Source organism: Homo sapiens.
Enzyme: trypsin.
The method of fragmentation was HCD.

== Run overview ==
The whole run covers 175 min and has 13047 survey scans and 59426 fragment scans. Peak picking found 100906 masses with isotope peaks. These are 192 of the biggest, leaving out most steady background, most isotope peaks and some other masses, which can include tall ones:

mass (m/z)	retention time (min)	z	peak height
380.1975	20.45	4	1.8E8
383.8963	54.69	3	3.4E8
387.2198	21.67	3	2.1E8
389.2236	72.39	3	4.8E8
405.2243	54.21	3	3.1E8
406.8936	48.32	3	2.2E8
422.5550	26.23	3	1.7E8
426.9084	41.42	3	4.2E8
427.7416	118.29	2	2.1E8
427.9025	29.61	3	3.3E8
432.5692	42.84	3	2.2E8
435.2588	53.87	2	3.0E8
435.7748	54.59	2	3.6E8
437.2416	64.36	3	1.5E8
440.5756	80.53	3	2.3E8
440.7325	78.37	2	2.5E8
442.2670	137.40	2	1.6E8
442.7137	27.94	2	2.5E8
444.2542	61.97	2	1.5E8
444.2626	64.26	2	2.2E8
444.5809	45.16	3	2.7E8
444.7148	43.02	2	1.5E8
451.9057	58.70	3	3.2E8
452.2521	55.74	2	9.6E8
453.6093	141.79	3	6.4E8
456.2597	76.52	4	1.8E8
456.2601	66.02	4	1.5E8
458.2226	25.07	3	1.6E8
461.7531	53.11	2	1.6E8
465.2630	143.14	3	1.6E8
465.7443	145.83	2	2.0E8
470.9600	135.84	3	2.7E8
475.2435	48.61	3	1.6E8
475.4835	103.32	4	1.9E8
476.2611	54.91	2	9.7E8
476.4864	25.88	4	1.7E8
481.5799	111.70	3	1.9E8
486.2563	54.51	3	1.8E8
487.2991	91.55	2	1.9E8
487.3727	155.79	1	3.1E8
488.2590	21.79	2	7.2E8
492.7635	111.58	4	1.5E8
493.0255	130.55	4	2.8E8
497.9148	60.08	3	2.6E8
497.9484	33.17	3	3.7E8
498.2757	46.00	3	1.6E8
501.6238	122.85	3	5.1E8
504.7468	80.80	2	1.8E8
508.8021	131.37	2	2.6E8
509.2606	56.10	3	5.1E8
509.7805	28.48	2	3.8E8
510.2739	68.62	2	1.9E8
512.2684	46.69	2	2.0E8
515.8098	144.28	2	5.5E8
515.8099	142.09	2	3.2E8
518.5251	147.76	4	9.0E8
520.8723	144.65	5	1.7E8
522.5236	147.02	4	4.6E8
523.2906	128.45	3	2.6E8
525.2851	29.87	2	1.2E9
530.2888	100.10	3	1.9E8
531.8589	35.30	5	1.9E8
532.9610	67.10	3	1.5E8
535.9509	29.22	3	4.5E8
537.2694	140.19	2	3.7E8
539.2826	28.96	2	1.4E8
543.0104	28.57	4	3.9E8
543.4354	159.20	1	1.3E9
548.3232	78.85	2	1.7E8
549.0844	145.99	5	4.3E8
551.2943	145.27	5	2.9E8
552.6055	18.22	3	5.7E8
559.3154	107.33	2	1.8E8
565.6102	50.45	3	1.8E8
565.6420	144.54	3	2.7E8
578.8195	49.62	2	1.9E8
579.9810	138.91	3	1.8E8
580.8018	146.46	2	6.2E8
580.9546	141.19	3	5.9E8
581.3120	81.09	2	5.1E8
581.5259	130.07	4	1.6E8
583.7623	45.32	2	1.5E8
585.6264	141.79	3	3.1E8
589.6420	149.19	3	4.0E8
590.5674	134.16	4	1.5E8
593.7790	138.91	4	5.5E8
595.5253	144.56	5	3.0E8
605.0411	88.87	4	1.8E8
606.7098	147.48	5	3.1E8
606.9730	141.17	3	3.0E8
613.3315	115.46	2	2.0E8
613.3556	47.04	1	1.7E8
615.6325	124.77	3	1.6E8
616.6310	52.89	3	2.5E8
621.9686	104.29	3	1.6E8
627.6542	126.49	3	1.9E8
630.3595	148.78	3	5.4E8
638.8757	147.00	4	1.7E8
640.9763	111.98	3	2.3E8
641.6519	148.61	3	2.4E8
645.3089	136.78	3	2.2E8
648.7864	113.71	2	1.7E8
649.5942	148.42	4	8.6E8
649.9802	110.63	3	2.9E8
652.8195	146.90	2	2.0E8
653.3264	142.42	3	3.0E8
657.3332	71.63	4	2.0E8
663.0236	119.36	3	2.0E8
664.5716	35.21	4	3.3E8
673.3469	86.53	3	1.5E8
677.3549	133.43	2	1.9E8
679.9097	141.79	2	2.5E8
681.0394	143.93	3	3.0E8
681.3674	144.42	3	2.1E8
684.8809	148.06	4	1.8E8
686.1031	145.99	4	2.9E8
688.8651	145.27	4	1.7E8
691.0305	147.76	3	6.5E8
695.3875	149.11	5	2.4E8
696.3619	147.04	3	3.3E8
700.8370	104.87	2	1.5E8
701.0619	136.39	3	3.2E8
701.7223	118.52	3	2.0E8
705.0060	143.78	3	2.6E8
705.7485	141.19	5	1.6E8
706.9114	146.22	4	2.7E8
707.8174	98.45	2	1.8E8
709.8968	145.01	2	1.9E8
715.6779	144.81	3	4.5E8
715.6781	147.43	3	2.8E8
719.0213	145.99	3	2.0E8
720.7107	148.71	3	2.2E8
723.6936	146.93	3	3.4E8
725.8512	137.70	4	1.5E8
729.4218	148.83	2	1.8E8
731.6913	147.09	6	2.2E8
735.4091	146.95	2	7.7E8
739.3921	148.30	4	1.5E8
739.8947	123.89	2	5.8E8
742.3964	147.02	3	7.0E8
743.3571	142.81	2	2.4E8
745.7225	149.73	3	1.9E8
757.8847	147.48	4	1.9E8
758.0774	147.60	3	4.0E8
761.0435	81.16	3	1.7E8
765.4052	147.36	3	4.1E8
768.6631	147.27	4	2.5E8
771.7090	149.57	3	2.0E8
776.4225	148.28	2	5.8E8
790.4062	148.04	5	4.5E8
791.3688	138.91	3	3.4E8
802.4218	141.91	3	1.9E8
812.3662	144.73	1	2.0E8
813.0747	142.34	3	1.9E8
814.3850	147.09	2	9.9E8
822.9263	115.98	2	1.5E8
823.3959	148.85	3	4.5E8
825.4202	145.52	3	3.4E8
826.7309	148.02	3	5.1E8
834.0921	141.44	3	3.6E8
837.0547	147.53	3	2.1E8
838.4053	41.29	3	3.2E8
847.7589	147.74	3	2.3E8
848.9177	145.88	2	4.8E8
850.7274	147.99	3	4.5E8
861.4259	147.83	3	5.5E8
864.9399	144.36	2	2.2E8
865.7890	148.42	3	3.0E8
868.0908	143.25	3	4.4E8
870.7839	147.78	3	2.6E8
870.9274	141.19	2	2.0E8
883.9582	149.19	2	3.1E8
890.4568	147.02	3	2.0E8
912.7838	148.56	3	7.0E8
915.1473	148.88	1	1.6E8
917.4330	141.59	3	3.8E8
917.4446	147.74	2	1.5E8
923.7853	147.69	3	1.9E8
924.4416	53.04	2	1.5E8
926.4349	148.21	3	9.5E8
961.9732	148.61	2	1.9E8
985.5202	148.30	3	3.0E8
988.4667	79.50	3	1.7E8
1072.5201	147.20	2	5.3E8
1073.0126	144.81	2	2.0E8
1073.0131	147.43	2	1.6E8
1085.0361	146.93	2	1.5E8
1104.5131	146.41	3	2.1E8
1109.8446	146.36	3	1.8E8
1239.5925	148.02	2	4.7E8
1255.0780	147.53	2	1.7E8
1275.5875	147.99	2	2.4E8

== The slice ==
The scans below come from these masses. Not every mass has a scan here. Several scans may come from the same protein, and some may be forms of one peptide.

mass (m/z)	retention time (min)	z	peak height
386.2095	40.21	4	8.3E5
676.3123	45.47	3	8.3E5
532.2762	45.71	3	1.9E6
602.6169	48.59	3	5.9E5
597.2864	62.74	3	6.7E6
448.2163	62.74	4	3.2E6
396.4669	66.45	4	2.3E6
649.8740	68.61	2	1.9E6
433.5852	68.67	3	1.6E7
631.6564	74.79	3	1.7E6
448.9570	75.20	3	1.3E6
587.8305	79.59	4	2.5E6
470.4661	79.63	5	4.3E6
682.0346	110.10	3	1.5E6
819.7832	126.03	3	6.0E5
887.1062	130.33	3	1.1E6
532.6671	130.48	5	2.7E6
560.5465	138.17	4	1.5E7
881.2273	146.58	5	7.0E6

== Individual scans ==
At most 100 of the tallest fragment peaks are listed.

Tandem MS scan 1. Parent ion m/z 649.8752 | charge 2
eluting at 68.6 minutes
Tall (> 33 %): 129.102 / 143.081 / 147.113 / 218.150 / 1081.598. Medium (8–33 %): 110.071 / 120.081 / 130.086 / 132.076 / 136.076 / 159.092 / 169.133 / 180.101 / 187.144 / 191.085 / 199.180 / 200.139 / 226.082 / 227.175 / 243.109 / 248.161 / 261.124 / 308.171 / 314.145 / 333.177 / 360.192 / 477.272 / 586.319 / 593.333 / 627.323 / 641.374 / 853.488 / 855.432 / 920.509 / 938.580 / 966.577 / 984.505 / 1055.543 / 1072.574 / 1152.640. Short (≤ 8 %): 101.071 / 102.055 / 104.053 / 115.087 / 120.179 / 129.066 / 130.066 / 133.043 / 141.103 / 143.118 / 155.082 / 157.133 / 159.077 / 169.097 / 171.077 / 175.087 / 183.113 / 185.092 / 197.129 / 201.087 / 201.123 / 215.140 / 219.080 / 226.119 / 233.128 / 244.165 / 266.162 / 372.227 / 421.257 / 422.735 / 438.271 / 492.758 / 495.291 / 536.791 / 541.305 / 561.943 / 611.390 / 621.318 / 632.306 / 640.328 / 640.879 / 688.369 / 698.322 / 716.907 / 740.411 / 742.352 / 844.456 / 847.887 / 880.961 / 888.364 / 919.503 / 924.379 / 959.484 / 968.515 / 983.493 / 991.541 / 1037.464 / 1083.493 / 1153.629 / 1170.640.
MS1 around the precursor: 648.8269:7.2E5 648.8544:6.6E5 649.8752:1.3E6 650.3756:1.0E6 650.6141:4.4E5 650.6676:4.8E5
Matched peaks: imm. Q (101.071) | y1-H2O (129.102) | y1-NH3 (130.086) | y1 (147.113) | a2 (199.180) | y2-H2O (200.139) | y2-NH3 (201.123) | y2 (218.150) | b2 (227.175) | internal GGQ (243.109) | y3 (333.177) | y8²⁺ (422.735) | y10²⁺ (536.791) | b10²⁺ (541.305) | y11²⁺ (593.333) | b5 (611.390) | y7 (688.369) | y8 (844.456) | b8 (853.488) | a9 (938.580) | y9 (959.484) | b9 (966.577) | y10-NH3 (1055.543) | y10 (1072.574) | b10 (1081.598) | b11 (1152.640)
Interpretation: LLLDRGGQIDAK
Certainty: 0.99
Source protein: Ankyrin-2 (ANK2, Q01484)

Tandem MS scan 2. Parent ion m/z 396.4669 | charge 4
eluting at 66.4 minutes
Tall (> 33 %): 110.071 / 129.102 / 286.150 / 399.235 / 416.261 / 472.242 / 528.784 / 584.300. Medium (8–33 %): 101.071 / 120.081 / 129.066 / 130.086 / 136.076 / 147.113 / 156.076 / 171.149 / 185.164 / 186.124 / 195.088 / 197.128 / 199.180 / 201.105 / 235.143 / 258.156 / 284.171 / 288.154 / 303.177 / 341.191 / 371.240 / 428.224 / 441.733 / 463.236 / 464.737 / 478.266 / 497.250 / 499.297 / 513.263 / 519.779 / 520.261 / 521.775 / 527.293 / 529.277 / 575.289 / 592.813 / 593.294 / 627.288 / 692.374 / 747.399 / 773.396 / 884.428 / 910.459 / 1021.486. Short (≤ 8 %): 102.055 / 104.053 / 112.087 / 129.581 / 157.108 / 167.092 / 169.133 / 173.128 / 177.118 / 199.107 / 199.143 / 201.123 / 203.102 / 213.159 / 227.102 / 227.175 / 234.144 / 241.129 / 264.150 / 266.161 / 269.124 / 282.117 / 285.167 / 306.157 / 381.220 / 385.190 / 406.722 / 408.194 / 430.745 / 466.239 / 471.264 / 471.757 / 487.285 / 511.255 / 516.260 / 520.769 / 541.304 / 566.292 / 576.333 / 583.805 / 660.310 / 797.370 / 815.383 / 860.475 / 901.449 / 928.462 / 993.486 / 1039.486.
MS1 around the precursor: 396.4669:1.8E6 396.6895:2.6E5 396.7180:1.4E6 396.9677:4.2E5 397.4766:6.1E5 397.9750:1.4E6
Matched peaks: imm. Q (101.071) | imm. E (102.055) | imm. M (104.053) | imm. H (110.071) | imm. R-NH3 (112.087) | y1-H2O (129.102) | y1-NH3 (130.086) | y1 (147.113) | internal GH-CO (167.092) | internal LS-CO (173.128) | internal GH (195.088) | internal LS (201.123) | a2 (258.156) | b4²⁺ (264.150) | y2-H2O (266.161) | b2-NH3 (269.124) | internal SGH (282.117) | y2 (284.171) | b2 (286.150) | y3 (341.191) | a3 (371.240) | b3-H2O (381.220) | b3 (399.235) | y7²⁺ (406.722) | y4 (428.224) | y8-H2O²⁺ (463.236) | y8²⁺ (472.242) | a4 (499.297) | b8-NH3²⁺ (513.263) | internal IMRD (516.260) | y9-H2O²⁺ (519.779) | b8²⁺ (521.775) | b4 (527.293) | y9²⁺ (528.784) | y5 (541.304) | y10-H2O²⁺ (583.805) | y10-NH3²⁺ (584.300) | y10²⁺ (592.813)
Interpretation: REIQIMRDLSGHK
Certainty: 0.99
Source protein: AP2-associated protein kinase 1 (AAK1, Q2M2I8)

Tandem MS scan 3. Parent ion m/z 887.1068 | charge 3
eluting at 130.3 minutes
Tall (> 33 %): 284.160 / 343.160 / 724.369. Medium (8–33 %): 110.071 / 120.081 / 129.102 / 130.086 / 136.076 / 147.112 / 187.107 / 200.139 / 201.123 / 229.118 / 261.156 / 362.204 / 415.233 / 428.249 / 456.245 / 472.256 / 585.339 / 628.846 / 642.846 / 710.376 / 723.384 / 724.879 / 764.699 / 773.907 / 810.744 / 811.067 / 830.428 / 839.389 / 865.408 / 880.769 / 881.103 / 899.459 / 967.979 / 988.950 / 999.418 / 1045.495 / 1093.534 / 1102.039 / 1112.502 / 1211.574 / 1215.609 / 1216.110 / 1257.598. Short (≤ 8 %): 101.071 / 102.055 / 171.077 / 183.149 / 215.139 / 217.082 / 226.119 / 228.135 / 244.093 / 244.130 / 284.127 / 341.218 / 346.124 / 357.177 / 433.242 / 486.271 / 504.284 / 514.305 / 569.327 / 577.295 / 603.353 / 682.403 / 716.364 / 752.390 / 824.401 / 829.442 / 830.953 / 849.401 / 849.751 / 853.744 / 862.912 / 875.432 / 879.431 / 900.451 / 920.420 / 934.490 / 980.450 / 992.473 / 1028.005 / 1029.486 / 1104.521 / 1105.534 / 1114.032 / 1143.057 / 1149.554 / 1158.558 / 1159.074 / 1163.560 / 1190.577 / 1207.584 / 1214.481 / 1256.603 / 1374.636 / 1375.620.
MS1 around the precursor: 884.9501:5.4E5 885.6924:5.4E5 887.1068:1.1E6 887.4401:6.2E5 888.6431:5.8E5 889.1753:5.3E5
Matched peaks: imm. E (102.055) | imm. H (110.071) | imm. F (120.081) | y1-H2O (129.102) | y1-NH3 (130.086) | imm. Y (136.076) | y1 (147.112) | internal NI-CO (200.139) | a2 (201.123) | internal NI (228.135) | b2 (229.118) | internal EN (244.093) | y2-NH3 (244.130) | y2 (261.156) | internal NIL (341.218) | b3 (343.160) | internal ENI (357.177) | y3 (362.204) | y4-H2O (415.233) | a4 (428.249) | y4 (433.242) | b4 (456.245) | b5 (569.327) | y6 (577.295) | b11²⁺ (642.846) | y7 (724.369) | b13²⁺ (773.907) | y8 (839.389) | y15²⁺ (862.912) | prec-H2O³⁺ (880.769) | prec-NH3³⁺ (881.103) | y16²⁺ (920.420) | b8 (934.490) | b16²⁺ (967.979) | y17-NH3²⁺ (980.450) | y17²⁺ (988.950) | y9 (999.418) | y18²⁺ (1045.495) | y19-NH3²⁺ (1093.534) | y19²⁺ (1102.039) | y10 (1112.502) | b21-H2O²⁺ (1190.577) | y11 (1211.574) | y21²⁺ (1215.609) | y21²⁺ M+1 (1216.110) | b22²⁺ (1256.603) | y12 (1374.636)
Interpretation: VENILLHDRGHYVLC(+57.02)DFGSATNK isolated at M+1
Certainty: 0.99
Source protein: AP2-associated protein kinase 1 (AAK1, Q2M2I8)

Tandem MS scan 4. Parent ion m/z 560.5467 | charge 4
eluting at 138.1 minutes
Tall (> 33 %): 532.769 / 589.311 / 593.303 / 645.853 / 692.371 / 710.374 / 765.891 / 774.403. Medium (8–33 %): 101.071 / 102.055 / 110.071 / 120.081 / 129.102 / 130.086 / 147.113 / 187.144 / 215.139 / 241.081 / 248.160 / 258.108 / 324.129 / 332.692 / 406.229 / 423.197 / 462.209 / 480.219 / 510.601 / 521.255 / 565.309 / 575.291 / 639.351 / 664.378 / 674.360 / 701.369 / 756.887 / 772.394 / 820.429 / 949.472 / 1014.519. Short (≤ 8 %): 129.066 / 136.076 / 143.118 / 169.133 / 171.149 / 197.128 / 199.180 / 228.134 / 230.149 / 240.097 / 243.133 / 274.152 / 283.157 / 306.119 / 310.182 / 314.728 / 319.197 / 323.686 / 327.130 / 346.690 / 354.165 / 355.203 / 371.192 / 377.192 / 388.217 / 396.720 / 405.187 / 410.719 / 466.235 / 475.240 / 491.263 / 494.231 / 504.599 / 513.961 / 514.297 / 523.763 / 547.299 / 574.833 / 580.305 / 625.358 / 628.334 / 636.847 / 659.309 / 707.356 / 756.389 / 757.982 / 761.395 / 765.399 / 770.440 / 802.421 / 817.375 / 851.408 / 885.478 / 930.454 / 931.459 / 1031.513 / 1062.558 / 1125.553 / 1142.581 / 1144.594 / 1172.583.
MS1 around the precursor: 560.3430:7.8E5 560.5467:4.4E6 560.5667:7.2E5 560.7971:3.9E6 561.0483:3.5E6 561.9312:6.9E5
Matched peaks: imm. Q (101.071) | a1 (102.055) | imm. H (110.071) | y1-H2O (129.102) | y1-NH3 (130.086) | y1 (147.113) | internal EL-CO (215.139) | internal VQ (228.134) | y2-H2O (230.149) | internal QE-H2O (240.097) | internal EL (243.133) | y2 (248.160) | internal QE (258.108) | b3-H2O (306.119) | y3 (319.197) | b3 (324.129) | b7²⁺ (346.690) | internal QEL (371.192) | y4-H2O (388.217) | b4-H2O (405.187) | y4 (406.229) | b8²⁺ (410.719) | b4 (423.197) | b5-H2O (462.209) | b9-H2O²⁺ (466.235) | b9²⁺ (475.240) | b5 (480.219) | y5 (521.255) | y11-H2O²⁺ (523.763) | y11²⁺ (532.769) | a6 (565.309) | b6-H2O (575.291) | y12-H2O²⁺ (580.305) | y12²⁺ (589.311) | b6 (593.303) | y13-H2O²⁺ (636.847) | y19³⁺ (639.351) | y13²⁺ (645.853) | a7 (664.378) | b7-H2O (674.360) | b7 (692.371) | y14-H2O²⁺ (701.369) | y7 (707.356) | y14²⁺ (710.374) | y15-H2O²⁺ (765.399) | y15-NH3²⁺ (765.891) | y15²⁺ (774.403) | b8-H2O (802.421) | b8 (820.429) | y9 (851.408) | b9-H2O (931.459) | b9 (949.472) | b10 (1062.558)
Interpretation: EGHVGLVQELLGRGSSVDSATK
Certainty: 0.99
Source protein: Ankyrin-2 (ANK2, Q01484)

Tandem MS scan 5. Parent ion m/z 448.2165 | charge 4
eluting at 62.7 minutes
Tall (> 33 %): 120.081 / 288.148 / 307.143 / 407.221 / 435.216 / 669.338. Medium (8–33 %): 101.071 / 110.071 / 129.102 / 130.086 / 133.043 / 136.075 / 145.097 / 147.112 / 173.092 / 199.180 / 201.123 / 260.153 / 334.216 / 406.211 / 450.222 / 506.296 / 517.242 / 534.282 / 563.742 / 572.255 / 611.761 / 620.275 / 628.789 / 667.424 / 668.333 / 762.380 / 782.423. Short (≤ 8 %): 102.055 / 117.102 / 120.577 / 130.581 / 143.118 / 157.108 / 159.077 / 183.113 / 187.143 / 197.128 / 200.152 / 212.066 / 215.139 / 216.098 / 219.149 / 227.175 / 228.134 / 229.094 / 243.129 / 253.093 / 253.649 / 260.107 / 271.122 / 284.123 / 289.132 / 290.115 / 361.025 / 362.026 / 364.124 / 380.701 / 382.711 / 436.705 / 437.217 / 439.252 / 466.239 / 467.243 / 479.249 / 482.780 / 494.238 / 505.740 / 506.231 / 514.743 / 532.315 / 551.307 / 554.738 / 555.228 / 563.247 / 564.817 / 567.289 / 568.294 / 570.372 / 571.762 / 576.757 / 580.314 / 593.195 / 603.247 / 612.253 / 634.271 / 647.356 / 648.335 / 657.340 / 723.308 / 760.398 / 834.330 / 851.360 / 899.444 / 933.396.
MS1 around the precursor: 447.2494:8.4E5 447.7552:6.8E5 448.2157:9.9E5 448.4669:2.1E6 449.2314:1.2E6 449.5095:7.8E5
Matched peaks: imm. Q (101.071) | imm. E (102.055) | imm. H (110.071) | imm. F (120.081) | y1-H2O (129.102) | y1-NH3 (130.086) | imm. C(cam) (133.043) | y1 (147.112) | internal QV (228.134) | internal NN (229.094) | internal HD (253.093) | internal VC(+57.02) (260.107) | a2 (260.153) | b2-NH3 (271.122) | b2 (288.148) | y2-H2O (289.132) | y2-NH3 (290.115) | y2 (307.143) | y3 (406.211) | a3 (407.221) | b3 (435.216) | y7²⁺ (450.222) | internal HDLQ (494.238) | b8-H2O²⁺ (505.740) | b8-NH3²⁺ (506.231) | b8²⁺ (514.743) | y4-NH3 (517.242) | b4 (534.282) | b9-H2O²⁺ (563.247) | b9-NH3²⁺ (563.742) | y9²⁺ (571.762) | b9²⁺ (572.255) | b10-NH3²⁺ (620.275) | b10²⁺ (628.789) | y5 (647.356) | b5 (648.335) | b6 (762.380) | y7 (899.444)
Interpretation: RMFVNNEHDLQVC(+57.02)K
Certainty: 0.99
Source protein: AP2-associated protein kinase 1 (AAK1, Q2M2I8)

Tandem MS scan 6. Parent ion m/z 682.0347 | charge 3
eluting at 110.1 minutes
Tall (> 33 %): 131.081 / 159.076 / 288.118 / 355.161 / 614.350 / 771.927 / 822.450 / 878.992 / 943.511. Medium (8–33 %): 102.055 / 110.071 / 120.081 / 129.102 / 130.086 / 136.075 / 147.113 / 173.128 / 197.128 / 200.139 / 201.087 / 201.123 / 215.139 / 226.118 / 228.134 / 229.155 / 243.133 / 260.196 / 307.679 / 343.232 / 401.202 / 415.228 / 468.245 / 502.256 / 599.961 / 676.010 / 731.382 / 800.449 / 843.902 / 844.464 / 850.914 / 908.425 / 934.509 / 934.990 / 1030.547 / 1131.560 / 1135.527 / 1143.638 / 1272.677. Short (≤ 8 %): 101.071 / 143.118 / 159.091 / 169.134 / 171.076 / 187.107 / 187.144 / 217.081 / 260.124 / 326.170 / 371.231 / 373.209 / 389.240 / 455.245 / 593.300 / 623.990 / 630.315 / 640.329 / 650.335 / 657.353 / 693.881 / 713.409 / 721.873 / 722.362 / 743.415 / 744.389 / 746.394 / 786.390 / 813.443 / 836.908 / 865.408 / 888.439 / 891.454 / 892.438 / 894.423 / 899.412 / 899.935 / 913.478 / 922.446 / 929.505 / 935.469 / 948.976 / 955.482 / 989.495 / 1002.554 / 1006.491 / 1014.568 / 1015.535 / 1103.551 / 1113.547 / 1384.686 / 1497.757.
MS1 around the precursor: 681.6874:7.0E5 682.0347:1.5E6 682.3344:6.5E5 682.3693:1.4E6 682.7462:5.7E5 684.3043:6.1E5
Matched peaks: imm. Q (101.071) | imm. E (102.055) | y1-H2O (129.102) | y1-NH3 (130.086) | a2 (131.081) | y1 (147.113) | b2 (159.076) | internal VP-CO (169.134) | internal IS-CO (173.128) | internal SV (187.107) | internal IT-CO (187.144) | internal VP (197.128) | internal AE (201.087) | internal IS (201.123) | internal IT (215.139) | internal SE (217.081) | internal PQ (226.118) | internal EI (243.133) | a3 (260.124) | y2 (260.196) | b3 (288.118) | y5²⁺ (307.679) | internal PQE (355.161) | y3-H2O (371.231) | a4 (373.209) | y3 (389.240) | b4 (401.202) | internal PQEI (468.245) | y5 (614.350) | b7-H2O (640.329) | y12²⁺ (693.881) | y13²⁺ (743.415) | y14²⁺ (771.927) | y7 (800.449) | y15-H2O²⁺ (813.443) | y15²⁺ (822.450) | y16²⁺ (878.992) | y17-H2O²⁺ (934.509) | y17²⁺ (943.511) | b11-H2O (1113.547) | b11 (1131.560)
Interpretation: SAEITGVRSETISVPQEIK
Certainty: 0.99
Source protein: Molybdopterin synthase sulfur carrier subunit (MOCS2, O96033)

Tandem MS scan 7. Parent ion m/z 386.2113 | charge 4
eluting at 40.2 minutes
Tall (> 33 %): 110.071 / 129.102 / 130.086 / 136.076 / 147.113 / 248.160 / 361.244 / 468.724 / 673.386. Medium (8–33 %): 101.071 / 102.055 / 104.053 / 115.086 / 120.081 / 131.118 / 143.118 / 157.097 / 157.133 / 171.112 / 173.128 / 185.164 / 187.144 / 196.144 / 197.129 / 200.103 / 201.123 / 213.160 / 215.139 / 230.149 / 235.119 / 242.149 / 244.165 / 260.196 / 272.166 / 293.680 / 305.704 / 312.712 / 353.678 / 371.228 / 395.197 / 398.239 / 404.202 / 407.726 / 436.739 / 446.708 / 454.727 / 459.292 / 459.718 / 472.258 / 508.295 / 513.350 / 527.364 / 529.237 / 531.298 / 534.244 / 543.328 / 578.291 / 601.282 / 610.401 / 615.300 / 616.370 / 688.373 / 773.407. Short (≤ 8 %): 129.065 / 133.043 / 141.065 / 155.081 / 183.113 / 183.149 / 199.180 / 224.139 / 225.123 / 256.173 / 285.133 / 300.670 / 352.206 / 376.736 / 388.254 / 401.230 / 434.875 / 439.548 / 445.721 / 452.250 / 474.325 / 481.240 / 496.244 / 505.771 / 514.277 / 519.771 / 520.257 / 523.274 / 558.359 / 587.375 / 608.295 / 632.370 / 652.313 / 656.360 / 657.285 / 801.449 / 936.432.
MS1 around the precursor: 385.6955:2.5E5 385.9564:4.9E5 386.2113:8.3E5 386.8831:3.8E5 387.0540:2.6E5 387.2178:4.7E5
Matched peaks: imm. Q (101.071) | imm. E (102.055) | imm. M (104.053) | imm. H (110.071) | imm. F (120.081) | y1-H2O (129.102) | y1-NH3 (130.086) | y1 (147.113) | y2-H2O (230.149) | y2 (248.160) | b2 (285.133) | b5²⁺ (353.678) | y3 (361.244) | b6-H2O²⁺ (395.197) | b6²⁺ (404.202) | b7-H2O²⁺ (459.718) | b7²⁺ (468.724) | y4 (474.325) | internal RHQT (523.274) | b8²⁺ (534.244) | b4 (578.291) | b7 (936.432)
Interpretation: FHRHQTEMIITK isolated at M+1
Certainty: 0.90
Source protein: T-box brain protein 1 (TBR1, Q16650) (or a close relative)

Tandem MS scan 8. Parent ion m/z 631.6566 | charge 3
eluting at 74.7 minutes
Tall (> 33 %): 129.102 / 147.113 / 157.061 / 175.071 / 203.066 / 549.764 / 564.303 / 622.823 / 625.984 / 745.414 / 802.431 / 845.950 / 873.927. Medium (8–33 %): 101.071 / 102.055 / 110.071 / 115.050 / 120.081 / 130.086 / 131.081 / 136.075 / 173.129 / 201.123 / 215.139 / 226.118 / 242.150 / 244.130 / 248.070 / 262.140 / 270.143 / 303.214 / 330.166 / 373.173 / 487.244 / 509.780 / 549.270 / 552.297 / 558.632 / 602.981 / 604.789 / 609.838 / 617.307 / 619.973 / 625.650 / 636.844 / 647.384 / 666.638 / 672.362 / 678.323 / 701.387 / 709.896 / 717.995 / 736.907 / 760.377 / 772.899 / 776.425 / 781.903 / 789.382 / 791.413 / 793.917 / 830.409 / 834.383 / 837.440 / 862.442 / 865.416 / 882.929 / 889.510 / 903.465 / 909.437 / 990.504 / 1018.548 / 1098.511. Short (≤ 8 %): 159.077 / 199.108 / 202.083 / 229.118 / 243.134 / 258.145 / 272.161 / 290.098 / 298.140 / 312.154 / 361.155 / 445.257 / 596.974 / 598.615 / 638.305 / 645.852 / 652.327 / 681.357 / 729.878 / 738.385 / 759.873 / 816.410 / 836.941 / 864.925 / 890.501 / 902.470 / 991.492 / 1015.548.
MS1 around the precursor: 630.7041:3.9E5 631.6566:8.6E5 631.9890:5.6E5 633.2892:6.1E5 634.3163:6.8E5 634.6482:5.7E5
Matched peaks: imm. F (120.081) | y1-H2O (129.102) | y1-NH3 (130.086) | y1 (147.113) | a2 (175.071) | b2 (203.066) | y2-H2O (244.130) | y2 (262.140) | b3 (290.098) | y16³⁺ (564.303) | prec-H2O³⁺ (625.650) | prec-NH3³⁺ (625.984) | y13-NH3²⁺ (701.387) | y13²⁺ (709.896) | y14-NH3²⁺ (736.907) | y14²⁺ (745.414) | b15²⁺ (759.873) | b15²⁺ M+1 (760.377) | y15-NH3²⁺ (793.917) | y15²⁺ (802.431) | b16²⁺ (816.410) | y16-H2O²⁺ (836.941) | y16-NH3²⁺ (837.440) | y16²⁺ (845.950) | b17-H2O²⁺ (864.925) | b17-NH3²⁺ (865.416) | b17²⁺ (873.927) | y17²⁺ (903.465)
Interpretation: SDSNASFLRAARAGNLDK
Certainty: 0.90
Source protein: Ankyrin-2 (ANK2, Q01484)
Probable co-eluting peptide: SC(+57.02)LLHQFTEK (2+), giving b2 (248.070) | b3 (361.155) | y5 (652.327) | y6 (789.382) | y7 (902.470) | y8 (1015.548)

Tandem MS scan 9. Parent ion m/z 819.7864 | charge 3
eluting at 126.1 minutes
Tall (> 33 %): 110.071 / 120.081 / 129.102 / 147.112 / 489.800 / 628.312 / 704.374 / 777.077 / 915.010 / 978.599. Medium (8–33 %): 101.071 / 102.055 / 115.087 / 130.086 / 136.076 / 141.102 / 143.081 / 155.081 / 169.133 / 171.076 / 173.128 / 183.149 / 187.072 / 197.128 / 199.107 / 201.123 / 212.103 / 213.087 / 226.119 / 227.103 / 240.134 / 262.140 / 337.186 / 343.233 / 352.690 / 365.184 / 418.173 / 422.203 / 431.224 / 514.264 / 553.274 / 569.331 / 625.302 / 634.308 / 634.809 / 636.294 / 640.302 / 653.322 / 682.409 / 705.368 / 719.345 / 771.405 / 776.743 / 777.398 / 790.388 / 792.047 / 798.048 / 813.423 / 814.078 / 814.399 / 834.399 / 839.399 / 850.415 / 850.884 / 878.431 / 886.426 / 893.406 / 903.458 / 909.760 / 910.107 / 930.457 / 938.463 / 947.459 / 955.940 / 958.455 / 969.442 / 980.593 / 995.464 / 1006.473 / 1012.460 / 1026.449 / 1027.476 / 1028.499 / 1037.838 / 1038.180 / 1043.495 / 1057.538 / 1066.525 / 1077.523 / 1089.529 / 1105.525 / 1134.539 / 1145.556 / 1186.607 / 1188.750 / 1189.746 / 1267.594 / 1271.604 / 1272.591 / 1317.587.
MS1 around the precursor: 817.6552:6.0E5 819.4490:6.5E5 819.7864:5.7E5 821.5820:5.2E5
Matched peaks: imm. Q (101.071) | imm. E (102.055) | y1-H2O (129.102) | y1-NH3 (130.086) | y1 (147.112) | b2-H2O (240.134) | y3 (343.233) | b3 (418.173) | y9²⁺ (489.800) | internal PNVQN (553.274) | y5 (569.331) | b11-H2O²⁺ (625.302) | b5 (628.312) | b11²⁺ (634.308) | b11²⁺ M+1 (634.809) | internal PNVQNS (640.302) | y6 (682.409) | b7 (839.399) | b8 (938.463) | y9 (978.599) | b9 (1066.525) | y11 (1188.750) | y11 M+1 (1189.746) | b11 (1267.594)
Interpretation: KEC(+57.02)PIPNVQNSPIPAKLPEPVK isolated at M+2
Certainty: 0.90
Also possible: KEC(+57.02)PIPNVQN(+0.98)SPIPAKLPEPVK isolated at M+1 [0.05]
The 1 Da shift has two readings: isotope or deamidation.
Source protein: AP2-associated protein kinase 1 (AAK1, Q2M2I8)

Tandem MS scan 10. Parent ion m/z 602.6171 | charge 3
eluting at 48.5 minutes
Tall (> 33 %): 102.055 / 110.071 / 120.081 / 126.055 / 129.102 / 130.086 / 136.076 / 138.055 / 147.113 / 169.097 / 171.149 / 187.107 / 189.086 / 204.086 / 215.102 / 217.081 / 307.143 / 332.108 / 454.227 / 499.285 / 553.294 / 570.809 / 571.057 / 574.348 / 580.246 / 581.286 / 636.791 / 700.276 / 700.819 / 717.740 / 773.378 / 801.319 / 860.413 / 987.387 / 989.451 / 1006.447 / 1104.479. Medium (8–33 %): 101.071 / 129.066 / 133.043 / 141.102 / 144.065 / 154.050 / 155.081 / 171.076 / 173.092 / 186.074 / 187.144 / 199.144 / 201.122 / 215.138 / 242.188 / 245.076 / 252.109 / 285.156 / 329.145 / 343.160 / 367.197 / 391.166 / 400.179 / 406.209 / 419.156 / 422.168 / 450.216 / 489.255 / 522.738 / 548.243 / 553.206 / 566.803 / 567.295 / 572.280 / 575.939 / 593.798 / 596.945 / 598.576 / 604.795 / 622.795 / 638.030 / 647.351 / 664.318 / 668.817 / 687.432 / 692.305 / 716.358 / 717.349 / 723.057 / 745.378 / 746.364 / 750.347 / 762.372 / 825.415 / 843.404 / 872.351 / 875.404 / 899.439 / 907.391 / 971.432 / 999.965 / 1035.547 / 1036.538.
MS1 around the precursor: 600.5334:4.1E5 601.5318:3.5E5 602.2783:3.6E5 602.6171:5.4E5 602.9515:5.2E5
Against scan 5, the neutral mass is about 15.99 Da heavier. Shared peaks include scan 5's y1, y2, y3, y5, y7 and y7²⁺. Moved by the same mass, divided by the ion's charge: scan 5's b5 to 664.318, b8²⁺ to 522.738, b9²⁺ to 580.246, b10²⁺ to 636.791.
Matched peaks: imm. Q (101.071) | imm. E (102.055) | imm. H (110.071) | imm. F (120.081) | y1-H2O (129.102) | y1-NH3 (130.086) | imm. C(cam) (133.043) | b2-NH3²⁺ (144.065) | y1 (147.113) | y2 (307.143) | y3 (406.209) | y7²⁺ (450.216) | b8²⁺ (522.738) | b9²⁺ (580.246) | prec-CH4SO³⁺ (581.286) | prec-NH3³⁺ (596.945) | b10²⁺ (636.791) | y5 (647.351) | b5 (664.318) | b11-NH3²⁺ (692.305) | b11²⁺ (700.819) | b12²⁺ (750.347) | y6 (762.372) | b7-CH4SO (843.404) | y7 (899.439) | b7 (907.391)
Interpretation: RM(+15.99)FVNNEHDLQVC(+57.02)K
Certainty: 0.99
Source protein: AP2-associated protein kinase 1 (AAK1, Q2M2I8)

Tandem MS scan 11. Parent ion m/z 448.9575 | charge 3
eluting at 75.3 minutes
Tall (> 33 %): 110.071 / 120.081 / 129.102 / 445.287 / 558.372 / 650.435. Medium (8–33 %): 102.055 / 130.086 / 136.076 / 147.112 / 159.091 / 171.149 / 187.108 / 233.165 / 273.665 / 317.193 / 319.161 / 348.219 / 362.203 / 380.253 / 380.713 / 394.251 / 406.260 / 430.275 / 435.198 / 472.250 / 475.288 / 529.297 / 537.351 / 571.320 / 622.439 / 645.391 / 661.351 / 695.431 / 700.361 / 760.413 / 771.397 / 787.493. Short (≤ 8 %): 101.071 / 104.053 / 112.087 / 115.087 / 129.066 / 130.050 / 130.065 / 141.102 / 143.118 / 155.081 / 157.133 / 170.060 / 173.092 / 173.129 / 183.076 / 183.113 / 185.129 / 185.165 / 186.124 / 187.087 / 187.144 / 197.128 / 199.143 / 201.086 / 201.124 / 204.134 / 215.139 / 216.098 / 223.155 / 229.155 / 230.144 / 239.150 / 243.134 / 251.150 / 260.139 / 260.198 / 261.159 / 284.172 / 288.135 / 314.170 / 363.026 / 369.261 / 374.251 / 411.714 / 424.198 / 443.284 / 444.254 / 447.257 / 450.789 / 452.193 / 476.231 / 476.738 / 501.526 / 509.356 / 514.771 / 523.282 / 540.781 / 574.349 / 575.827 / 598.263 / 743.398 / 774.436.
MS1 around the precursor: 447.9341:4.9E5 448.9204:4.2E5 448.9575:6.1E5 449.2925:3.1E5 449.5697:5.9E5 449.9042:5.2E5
Matched peaks: imm. H (110.071) | imm. R-NH3 (112.087) | b2-NH3²⁺ (120.081) | y1-H2O (129.102) | y1-NH3 (130.086) | y1 (147.112) | b2-NH3 (239.150) | y6²⁺ (348.219) | b3 (369.261) | y3 (374.251) | b7²⁺ (394.251) | prec-NH3³⁺ (443.284) | y4 (445.287) | b8²⁺ (450.789) | a5 (509.356) | b5 (537.351) | y5 (558.372) | a6 (622.439) | b6 (650.435) | y6 (695.431) | b7 (787.493)
Interpretation: VRLPALHIAARK
Certainty: 0.99
Source protein: Ankyrin-2 (ANK2, Q01484) (or a close relative)

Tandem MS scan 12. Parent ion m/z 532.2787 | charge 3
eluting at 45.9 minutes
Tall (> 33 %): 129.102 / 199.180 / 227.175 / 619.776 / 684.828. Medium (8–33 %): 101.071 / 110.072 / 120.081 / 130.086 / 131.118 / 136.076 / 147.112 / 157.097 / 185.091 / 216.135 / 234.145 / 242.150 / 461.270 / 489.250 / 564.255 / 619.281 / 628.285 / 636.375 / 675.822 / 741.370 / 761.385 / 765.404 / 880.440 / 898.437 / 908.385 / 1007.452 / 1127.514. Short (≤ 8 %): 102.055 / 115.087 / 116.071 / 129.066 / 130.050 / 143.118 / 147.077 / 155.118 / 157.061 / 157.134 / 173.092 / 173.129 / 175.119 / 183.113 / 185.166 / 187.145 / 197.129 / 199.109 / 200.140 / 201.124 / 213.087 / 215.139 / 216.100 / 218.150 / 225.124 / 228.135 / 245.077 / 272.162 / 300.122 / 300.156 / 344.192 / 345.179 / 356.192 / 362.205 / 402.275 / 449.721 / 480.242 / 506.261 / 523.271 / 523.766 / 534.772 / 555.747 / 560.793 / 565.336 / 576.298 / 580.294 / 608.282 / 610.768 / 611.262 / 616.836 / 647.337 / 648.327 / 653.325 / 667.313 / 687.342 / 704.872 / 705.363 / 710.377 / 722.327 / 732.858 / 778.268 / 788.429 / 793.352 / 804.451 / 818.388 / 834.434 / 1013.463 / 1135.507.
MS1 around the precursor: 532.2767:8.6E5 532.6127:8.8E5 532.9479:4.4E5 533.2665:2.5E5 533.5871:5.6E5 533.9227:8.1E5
Matched peaks: imm. Q (101.071) | imm. H (110.072) | y1-H2O (129.102) | y1-NH3 (130.086) | y1 (147.112) | y3-NH3²⁺ (173.092) | a2 (199.180) | internal VQ-CO (200.140) | y2-H2O (216.135) | b2 (227.175) | internal VQ (228.135) | y2 (234.145) | internal LQ (242.150) | y3-H2O (344.192) | y3-NH3 (345.179) | internal LQN (356.192) | y3 (362.205) | y8²⁺ (449.721) | y4 (461.270) | y10-NH3²⁺ (555.747) | y10²⁺ (564.255) | b5-NH3 (565.336) | y5 (576.298) | y11-H2O²⁺ (619.281) | y11-NH3²⁺ (619.776) | y11²⁺ (628.285) | y6 (647.337) | y12-H2O²⁺ (675.822) | y12²⁺ (684.828) | y13-NH3²⁺ (732.858) | y13²⁺ (741.370) | y7 (761.385) | y8 (898.437) | y9 (1013.463) | y10 (1127.514)
Interpretation: LLLQNDHNADVQSK
Certainty: 0.99
Source protein: Ankyrin-2 (ANK2, Q01484)

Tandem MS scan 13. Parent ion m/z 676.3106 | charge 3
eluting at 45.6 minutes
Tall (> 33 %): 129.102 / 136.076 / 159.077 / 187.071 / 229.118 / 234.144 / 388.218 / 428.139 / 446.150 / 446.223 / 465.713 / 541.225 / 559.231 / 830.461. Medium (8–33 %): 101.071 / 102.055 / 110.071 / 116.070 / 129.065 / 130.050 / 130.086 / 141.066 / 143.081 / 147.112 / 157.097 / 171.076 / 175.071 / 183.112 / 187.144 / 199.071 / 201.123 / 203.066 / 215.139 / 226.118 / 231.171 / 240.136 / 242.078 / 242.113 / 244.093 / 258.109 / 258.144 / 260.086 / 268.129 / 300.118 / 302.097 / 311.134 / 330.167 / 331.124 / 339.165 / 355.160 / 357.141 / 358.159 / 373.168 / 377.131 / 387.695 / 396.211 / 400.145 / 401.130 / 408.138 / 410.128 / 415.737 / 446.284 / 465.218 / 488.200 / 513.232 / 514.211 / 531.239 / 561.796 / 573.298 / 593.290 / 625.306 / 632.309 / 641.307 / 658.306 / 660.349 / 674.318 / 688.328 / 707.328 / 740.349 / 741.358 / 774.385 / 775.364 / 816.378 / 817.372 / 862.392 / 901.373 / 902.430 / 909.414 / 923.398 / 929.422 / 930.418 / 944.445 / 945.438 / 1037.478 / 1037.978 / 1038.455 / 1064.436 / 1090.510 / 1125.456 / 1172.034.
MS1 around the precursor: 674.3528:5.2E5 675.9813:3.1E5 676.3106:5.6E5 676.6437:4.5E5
Matched peaks: imm. Q (101.071) | y1-H2O (129.102) | y1-NH3 (130.086) | y1 (147.112) | a2 (187.144) | b2 (215.139) | y2 (234.144) | b7²⁺ (387.695) | y4 (446.223) | y5 (593.290) | b6 (660.349) | y6 (707.328) | b7 (774.385) | y8 (923.398) | y9 (1038.455) | y10 (1125.456)
Interpretation: ITRGMTNQSDTDNFPDSK
Certainty: 0.99
Source protein: T-box brain protein 1 (TBR1, Q16650)

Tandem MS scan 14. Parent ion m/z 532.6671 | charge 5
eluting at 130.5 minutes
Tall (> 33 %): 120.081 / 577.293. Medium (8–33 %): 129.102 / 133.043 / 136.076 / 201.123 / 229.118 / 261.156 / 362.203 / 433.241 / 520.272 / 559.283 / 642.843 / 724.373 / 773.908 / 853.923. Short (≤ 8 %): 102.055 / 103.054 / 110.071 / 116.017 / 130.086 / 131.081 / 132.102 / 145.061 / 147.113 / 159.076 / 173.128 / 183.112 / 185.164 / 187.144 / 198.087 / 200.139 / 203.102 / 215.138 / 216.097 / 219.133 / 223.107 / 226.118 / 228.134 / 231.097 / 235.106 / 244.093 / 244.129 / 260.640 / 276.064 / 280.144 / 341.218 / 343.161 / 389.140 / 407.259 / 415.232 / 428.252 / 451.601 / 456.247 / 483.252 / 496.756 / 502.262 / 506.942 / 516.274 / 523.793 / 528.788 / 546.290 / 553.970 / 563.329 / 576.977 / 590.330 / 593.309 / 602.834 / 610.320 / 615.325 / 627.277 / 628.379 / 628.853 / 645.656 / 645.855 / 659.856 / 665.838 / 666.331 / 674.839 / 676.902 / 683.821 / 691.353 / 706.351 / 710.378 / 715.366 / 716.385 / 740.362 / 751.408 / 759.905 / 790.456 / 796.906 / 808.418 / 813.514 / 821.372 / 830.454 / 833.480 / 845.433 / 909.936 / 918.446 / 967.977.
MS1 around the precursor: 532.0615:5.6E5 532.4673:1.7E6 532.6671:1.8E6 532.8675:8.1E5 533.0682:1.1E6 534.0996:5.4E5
Matched peaks: imm. E (102.055) | imm. H (110.071) | imm. F (120.081) | y1-H2O (129.102) | y1-NH3 (130.086) | y2²⁺ (131.081) | imm. C(cam) (133.043) | imm. Y (136.076) | internal GS (145.061) | y1 (147.113) | internal SA (159.076) | internal TN-H2O (198.087) | internal NI-CO (200.139) | a2 (201.123) | internal TN (216.097) | internal NI (228.134) | b2 (229.118) | internal EN (244.093) | y2-NH3 (244.129) | y5²⁺ (260.640) | y2 (261.156) | internal C(+57.02)D (276.064) | y6-H2O²⁺ (280.144) | internal NIL (341.218) | b3 (343.161) | y3 (362.203) | y4-H2O (415.232) | a4 (428.252) | y4 (433.241) | b4 (456.247) | b12³⁺ (483.252) | y5-H2O (502.262) | b13³⁺ (516.274) | y5 (520.272) | b14³⁺ (553.970) | y6-H2O (559.283) | y6 (577.293) | b11²⁺ (642.843) | b16³⁺ (645.656) | y7-H2O (706.351) | b12-H2O²⁺ (715.366) | b13²⁺ (773.908) | y8-H2O (821.372) | b14²⁺ (830.454) | b16²⁺ (967.977)
Interpretation: VENILLHDRGHYVLC(+57.02)DFGSATNK isolated at M+1
Certainty: 0.99
Source protein: AP2-associated protein kinase 1 (AAK1, Q2M2I8)

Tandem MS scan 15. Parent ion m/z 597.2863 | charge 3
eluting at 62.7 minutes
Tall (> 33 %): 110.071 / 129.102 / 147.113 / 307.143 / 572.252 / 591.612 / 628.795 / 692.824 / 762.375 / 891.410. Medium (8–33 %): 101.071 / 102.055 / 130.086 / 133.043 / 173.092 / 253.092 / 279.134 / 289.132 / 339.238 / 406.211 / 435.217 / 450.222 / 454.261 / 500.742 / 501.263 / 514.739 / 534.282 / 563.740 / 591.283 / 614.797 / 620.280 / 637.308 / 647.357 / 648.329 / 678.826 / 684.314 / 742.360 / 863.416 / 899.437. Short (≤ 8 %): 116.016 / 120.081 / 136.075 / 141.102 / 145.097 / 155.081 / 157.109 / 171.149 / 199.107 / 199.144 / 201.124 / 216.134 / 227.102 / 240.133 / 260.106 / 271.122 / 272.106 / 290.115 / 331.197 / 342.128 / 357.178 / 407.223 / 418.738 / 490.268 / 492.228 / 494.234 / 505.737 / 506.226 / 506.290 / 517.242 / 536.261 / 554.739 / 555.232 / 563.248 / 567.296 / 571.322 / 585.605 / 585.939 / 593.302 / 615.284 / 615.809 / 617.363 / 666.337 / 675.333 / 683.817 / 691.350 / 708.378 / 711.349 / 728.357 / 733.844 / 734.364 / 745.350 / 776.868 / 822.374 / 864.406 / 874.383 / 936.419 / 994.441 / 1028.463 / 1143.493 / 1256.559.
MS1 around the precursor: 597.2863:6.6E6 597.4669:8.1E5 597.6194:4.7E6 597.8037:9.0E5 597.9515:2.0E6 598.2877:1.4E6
The same neutral mass as scan 5, in a different charge state and at about the same time. Shared peaks include scan 5's b9²⁺, b10²⁺, y1, y2, y3, y5, y7 and y7²⁺.
Matched peaks: imm. Q (101.071) | imm. E (102.055) | imm. H (110.071) | imm. F (120.081) | y1-H2O (129.102) | y1-NH3 (130.086) | imm. C(cam) (133.043) | y1 (147.113) | internal HD (253.092) | internal VC(+57.02) (260.106) | b2-NH3 (271.122) | y2-H2O (289.132) | y2-NH3 (290.115) | y2 (307.143) | internal DLQ (357.178) | y3 (406.211) | a3 (407.223) | b3 (435.217) | y7²⁺ (450.222) | internal MFVN (492.228) | internal HDLQ (494.234) | b8-H2O²⁺ (505.737) | b8-NH3²⁺ (506.226) | a4 (506.290) | b8²⁺ (514.739) | y4-NH3 (517.242) | b4 (534.282) | b9-H2O²⁺ (563.248) | b9-NH3²⁺ (563.740) | b9²⁺ (572.252) | prec-H2O³⁺ (591.283) | prec-NH3³⁺ (591.612) | b10-NH3²⁺ (620.280) | b10²⁺ (628.795) | y5 (647.357) | b5 (648.329) | b11-H2O²⁺ (683.817) | b11-NH3²⁺ (684.314) | b11²⁺ (692.824) | b12-NH3²⁺ (733.844) | b12²⁺ (742.360) | b6-NH3 (745.350) | b6 (762.375) | b13²⁺ (822.374) | a7 (863.416) | b7-NH3 (874.383) | b7 (891.410) | y7 (899.437) | b8 (1028.463) | b9 (1143.493) | y10 (1256.559)
Interpretation: RMFVNNEHDLQVC(+57.02)K
Certainty: 0.99
Source protein: AP2-associated protein kinase 1 (AAK1, Q2M2I8)

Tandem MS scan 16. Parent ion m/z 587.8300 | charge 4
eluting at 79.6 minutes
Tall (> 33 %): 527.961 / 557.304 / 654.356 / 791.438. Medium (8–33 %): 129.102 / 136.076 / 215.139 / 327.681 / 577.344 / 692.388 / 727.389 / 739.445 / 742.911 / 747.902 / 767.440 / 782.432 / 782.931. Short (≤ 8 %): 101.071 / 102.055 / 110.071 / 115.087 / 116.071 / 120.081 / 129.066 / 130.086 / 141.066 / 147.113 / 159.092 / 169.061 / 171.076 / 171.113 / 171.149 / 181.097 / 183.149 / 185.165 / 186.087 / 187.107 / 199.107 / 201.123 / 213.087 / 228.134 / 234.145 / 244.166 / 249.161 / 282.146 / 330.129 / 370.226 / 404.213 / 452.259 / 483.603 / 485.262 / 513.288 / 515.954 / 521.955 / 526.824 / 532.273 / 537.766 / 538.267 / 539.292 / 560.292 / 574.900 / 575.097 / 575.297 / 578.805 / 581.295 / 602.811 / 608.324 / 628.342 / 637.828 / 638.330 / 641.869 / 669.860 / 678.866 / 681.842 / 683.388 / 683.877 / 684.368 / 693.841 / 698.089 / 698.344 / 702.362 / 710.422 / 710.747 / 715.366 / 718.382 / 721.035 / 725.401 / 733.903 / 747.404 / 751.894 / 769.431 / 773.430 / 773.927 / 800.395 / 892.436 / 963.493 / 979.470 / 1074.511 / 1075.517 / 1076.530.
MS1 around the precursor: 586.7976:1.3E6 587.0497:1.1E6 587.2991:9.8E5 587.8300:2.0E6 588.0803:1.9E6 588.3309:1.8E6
Matched peaks: imm. Q (101.071) | imm. E (102.055) | y1-H2O (129.102) | y1-NH3 (130.086) | y1 (147.113) | internal PT-CO (171.113) | internal PT-H2O (181.097) | internal PT (199.107) | internal SI (201.123) | internal DP (213.087) | internal LT (215.139) | y2 (244.166) | b6²⁺ (327.681) | y9²⁺ (526.824) | y14³⁺ (527.961) | b5-H2O (539.292) | b5 (557.304) | y10²⁺ (577.344) | y11²⁺ (641.869) | b6 (654.356) | y12-H2O²⁺ (683.388) | y12-NH3²⁺ (683.877) | y12²⁺ (692.388) | y13-H2O²⁺ (733.903) | a7 (739.445) | y13²⁺ (742.911) | b7 (767.440) | y14-H2O²⁺ (782.432) | y14-NH3²⁺ (782.931) | y14²⁺ (791.438)
Interpretation: ARLTDPIPTTETSIAPRQRPK
Certainty: 0.99
Source protein: AP2-associated protein kinase 1 (AAK1, Q2M2I8)

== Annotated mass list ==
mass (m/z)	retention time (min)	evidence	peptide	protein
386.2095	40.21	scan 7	FHRHQTEMIITK isolated at M+1	TBR1 (or a close relative)
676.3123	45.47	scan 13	ITRGMTNQSDTDNFPDSK	TBR1
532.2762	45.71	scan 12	LLLQNDHNADVQSK	ANK2
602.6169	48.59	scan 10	RM(+15.99)FVNNEHDLQVC(+57.02)K	AAK1
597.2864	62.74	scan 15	RMFVNNEHDLQVC(+57.02)K	AAK1
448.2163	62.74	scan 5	RMFVNNEHDLQVC(+57.02)K	AAK1
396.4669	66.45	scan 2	REIQIMRDLSGHK	AAK1
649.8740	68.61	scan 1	LLLDRGGQIDAK	ANK2
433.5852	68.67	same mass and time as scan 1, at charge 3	LLLDRGGQIDAK	ANK2
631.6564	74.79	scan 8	SDSNASFLRAARAGNLDK	ANK2
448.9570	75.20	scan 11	VRLPALHIAARK	ANK2 (or a close relative)
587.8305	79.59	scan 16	ARLTDPIPTTETSIAPRQRPK	AAK1
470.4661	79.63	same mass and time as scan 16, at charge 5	ARLTDPIPTTETSIAPRQRPK	AAK1
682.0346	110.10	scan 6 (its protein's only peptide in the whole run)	SAEITGVRSETISVPQEIK	MOCS2 (rests on one peptide)
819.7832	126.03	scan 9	KEC(+57.02)PIPNVQNSPIPAKLPEPVK isolated at M+2	AAK1
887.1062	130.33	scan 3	VENILLHDRGHYVLC(+57.02)DFGSATNK isolated at M+1	AAK1
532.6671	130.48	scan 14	VENILLHDRGHYVLC(+57.02)DFGSATNK isolated at M+1	AAK1
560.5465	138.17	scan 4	EGHVGLVQELLGRGSSVDSATK	ANK2
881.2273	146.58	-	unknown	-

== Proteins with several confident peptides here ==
- Scans 1, 4, 8, 11 and 12: 5 peptides of Ankyrin-2 (ANK2, Q01484). These scans cover residues 29-46, 74-95, 191-202, 210-223 and 284-295 of its 3957 residues. 1 of the peptides could also come from a close relative.
- Scans 2, 3, 5, 9, 10, 14, 15 and 16: 5 peptides of AP2-associated protein kinase 1 (AAK1, Q2M2I8). These scans cover residues 75-101, 179-201, 317-338 and 351-371 of its 961 residues.
- Scans 7 and 13: 2 peptides of T-box brain protein 1 (TBR1, Q16650). These scans cover residues 55-72 and 217-228 of its 682 residues. 1 of the peptides could also come from a close relative.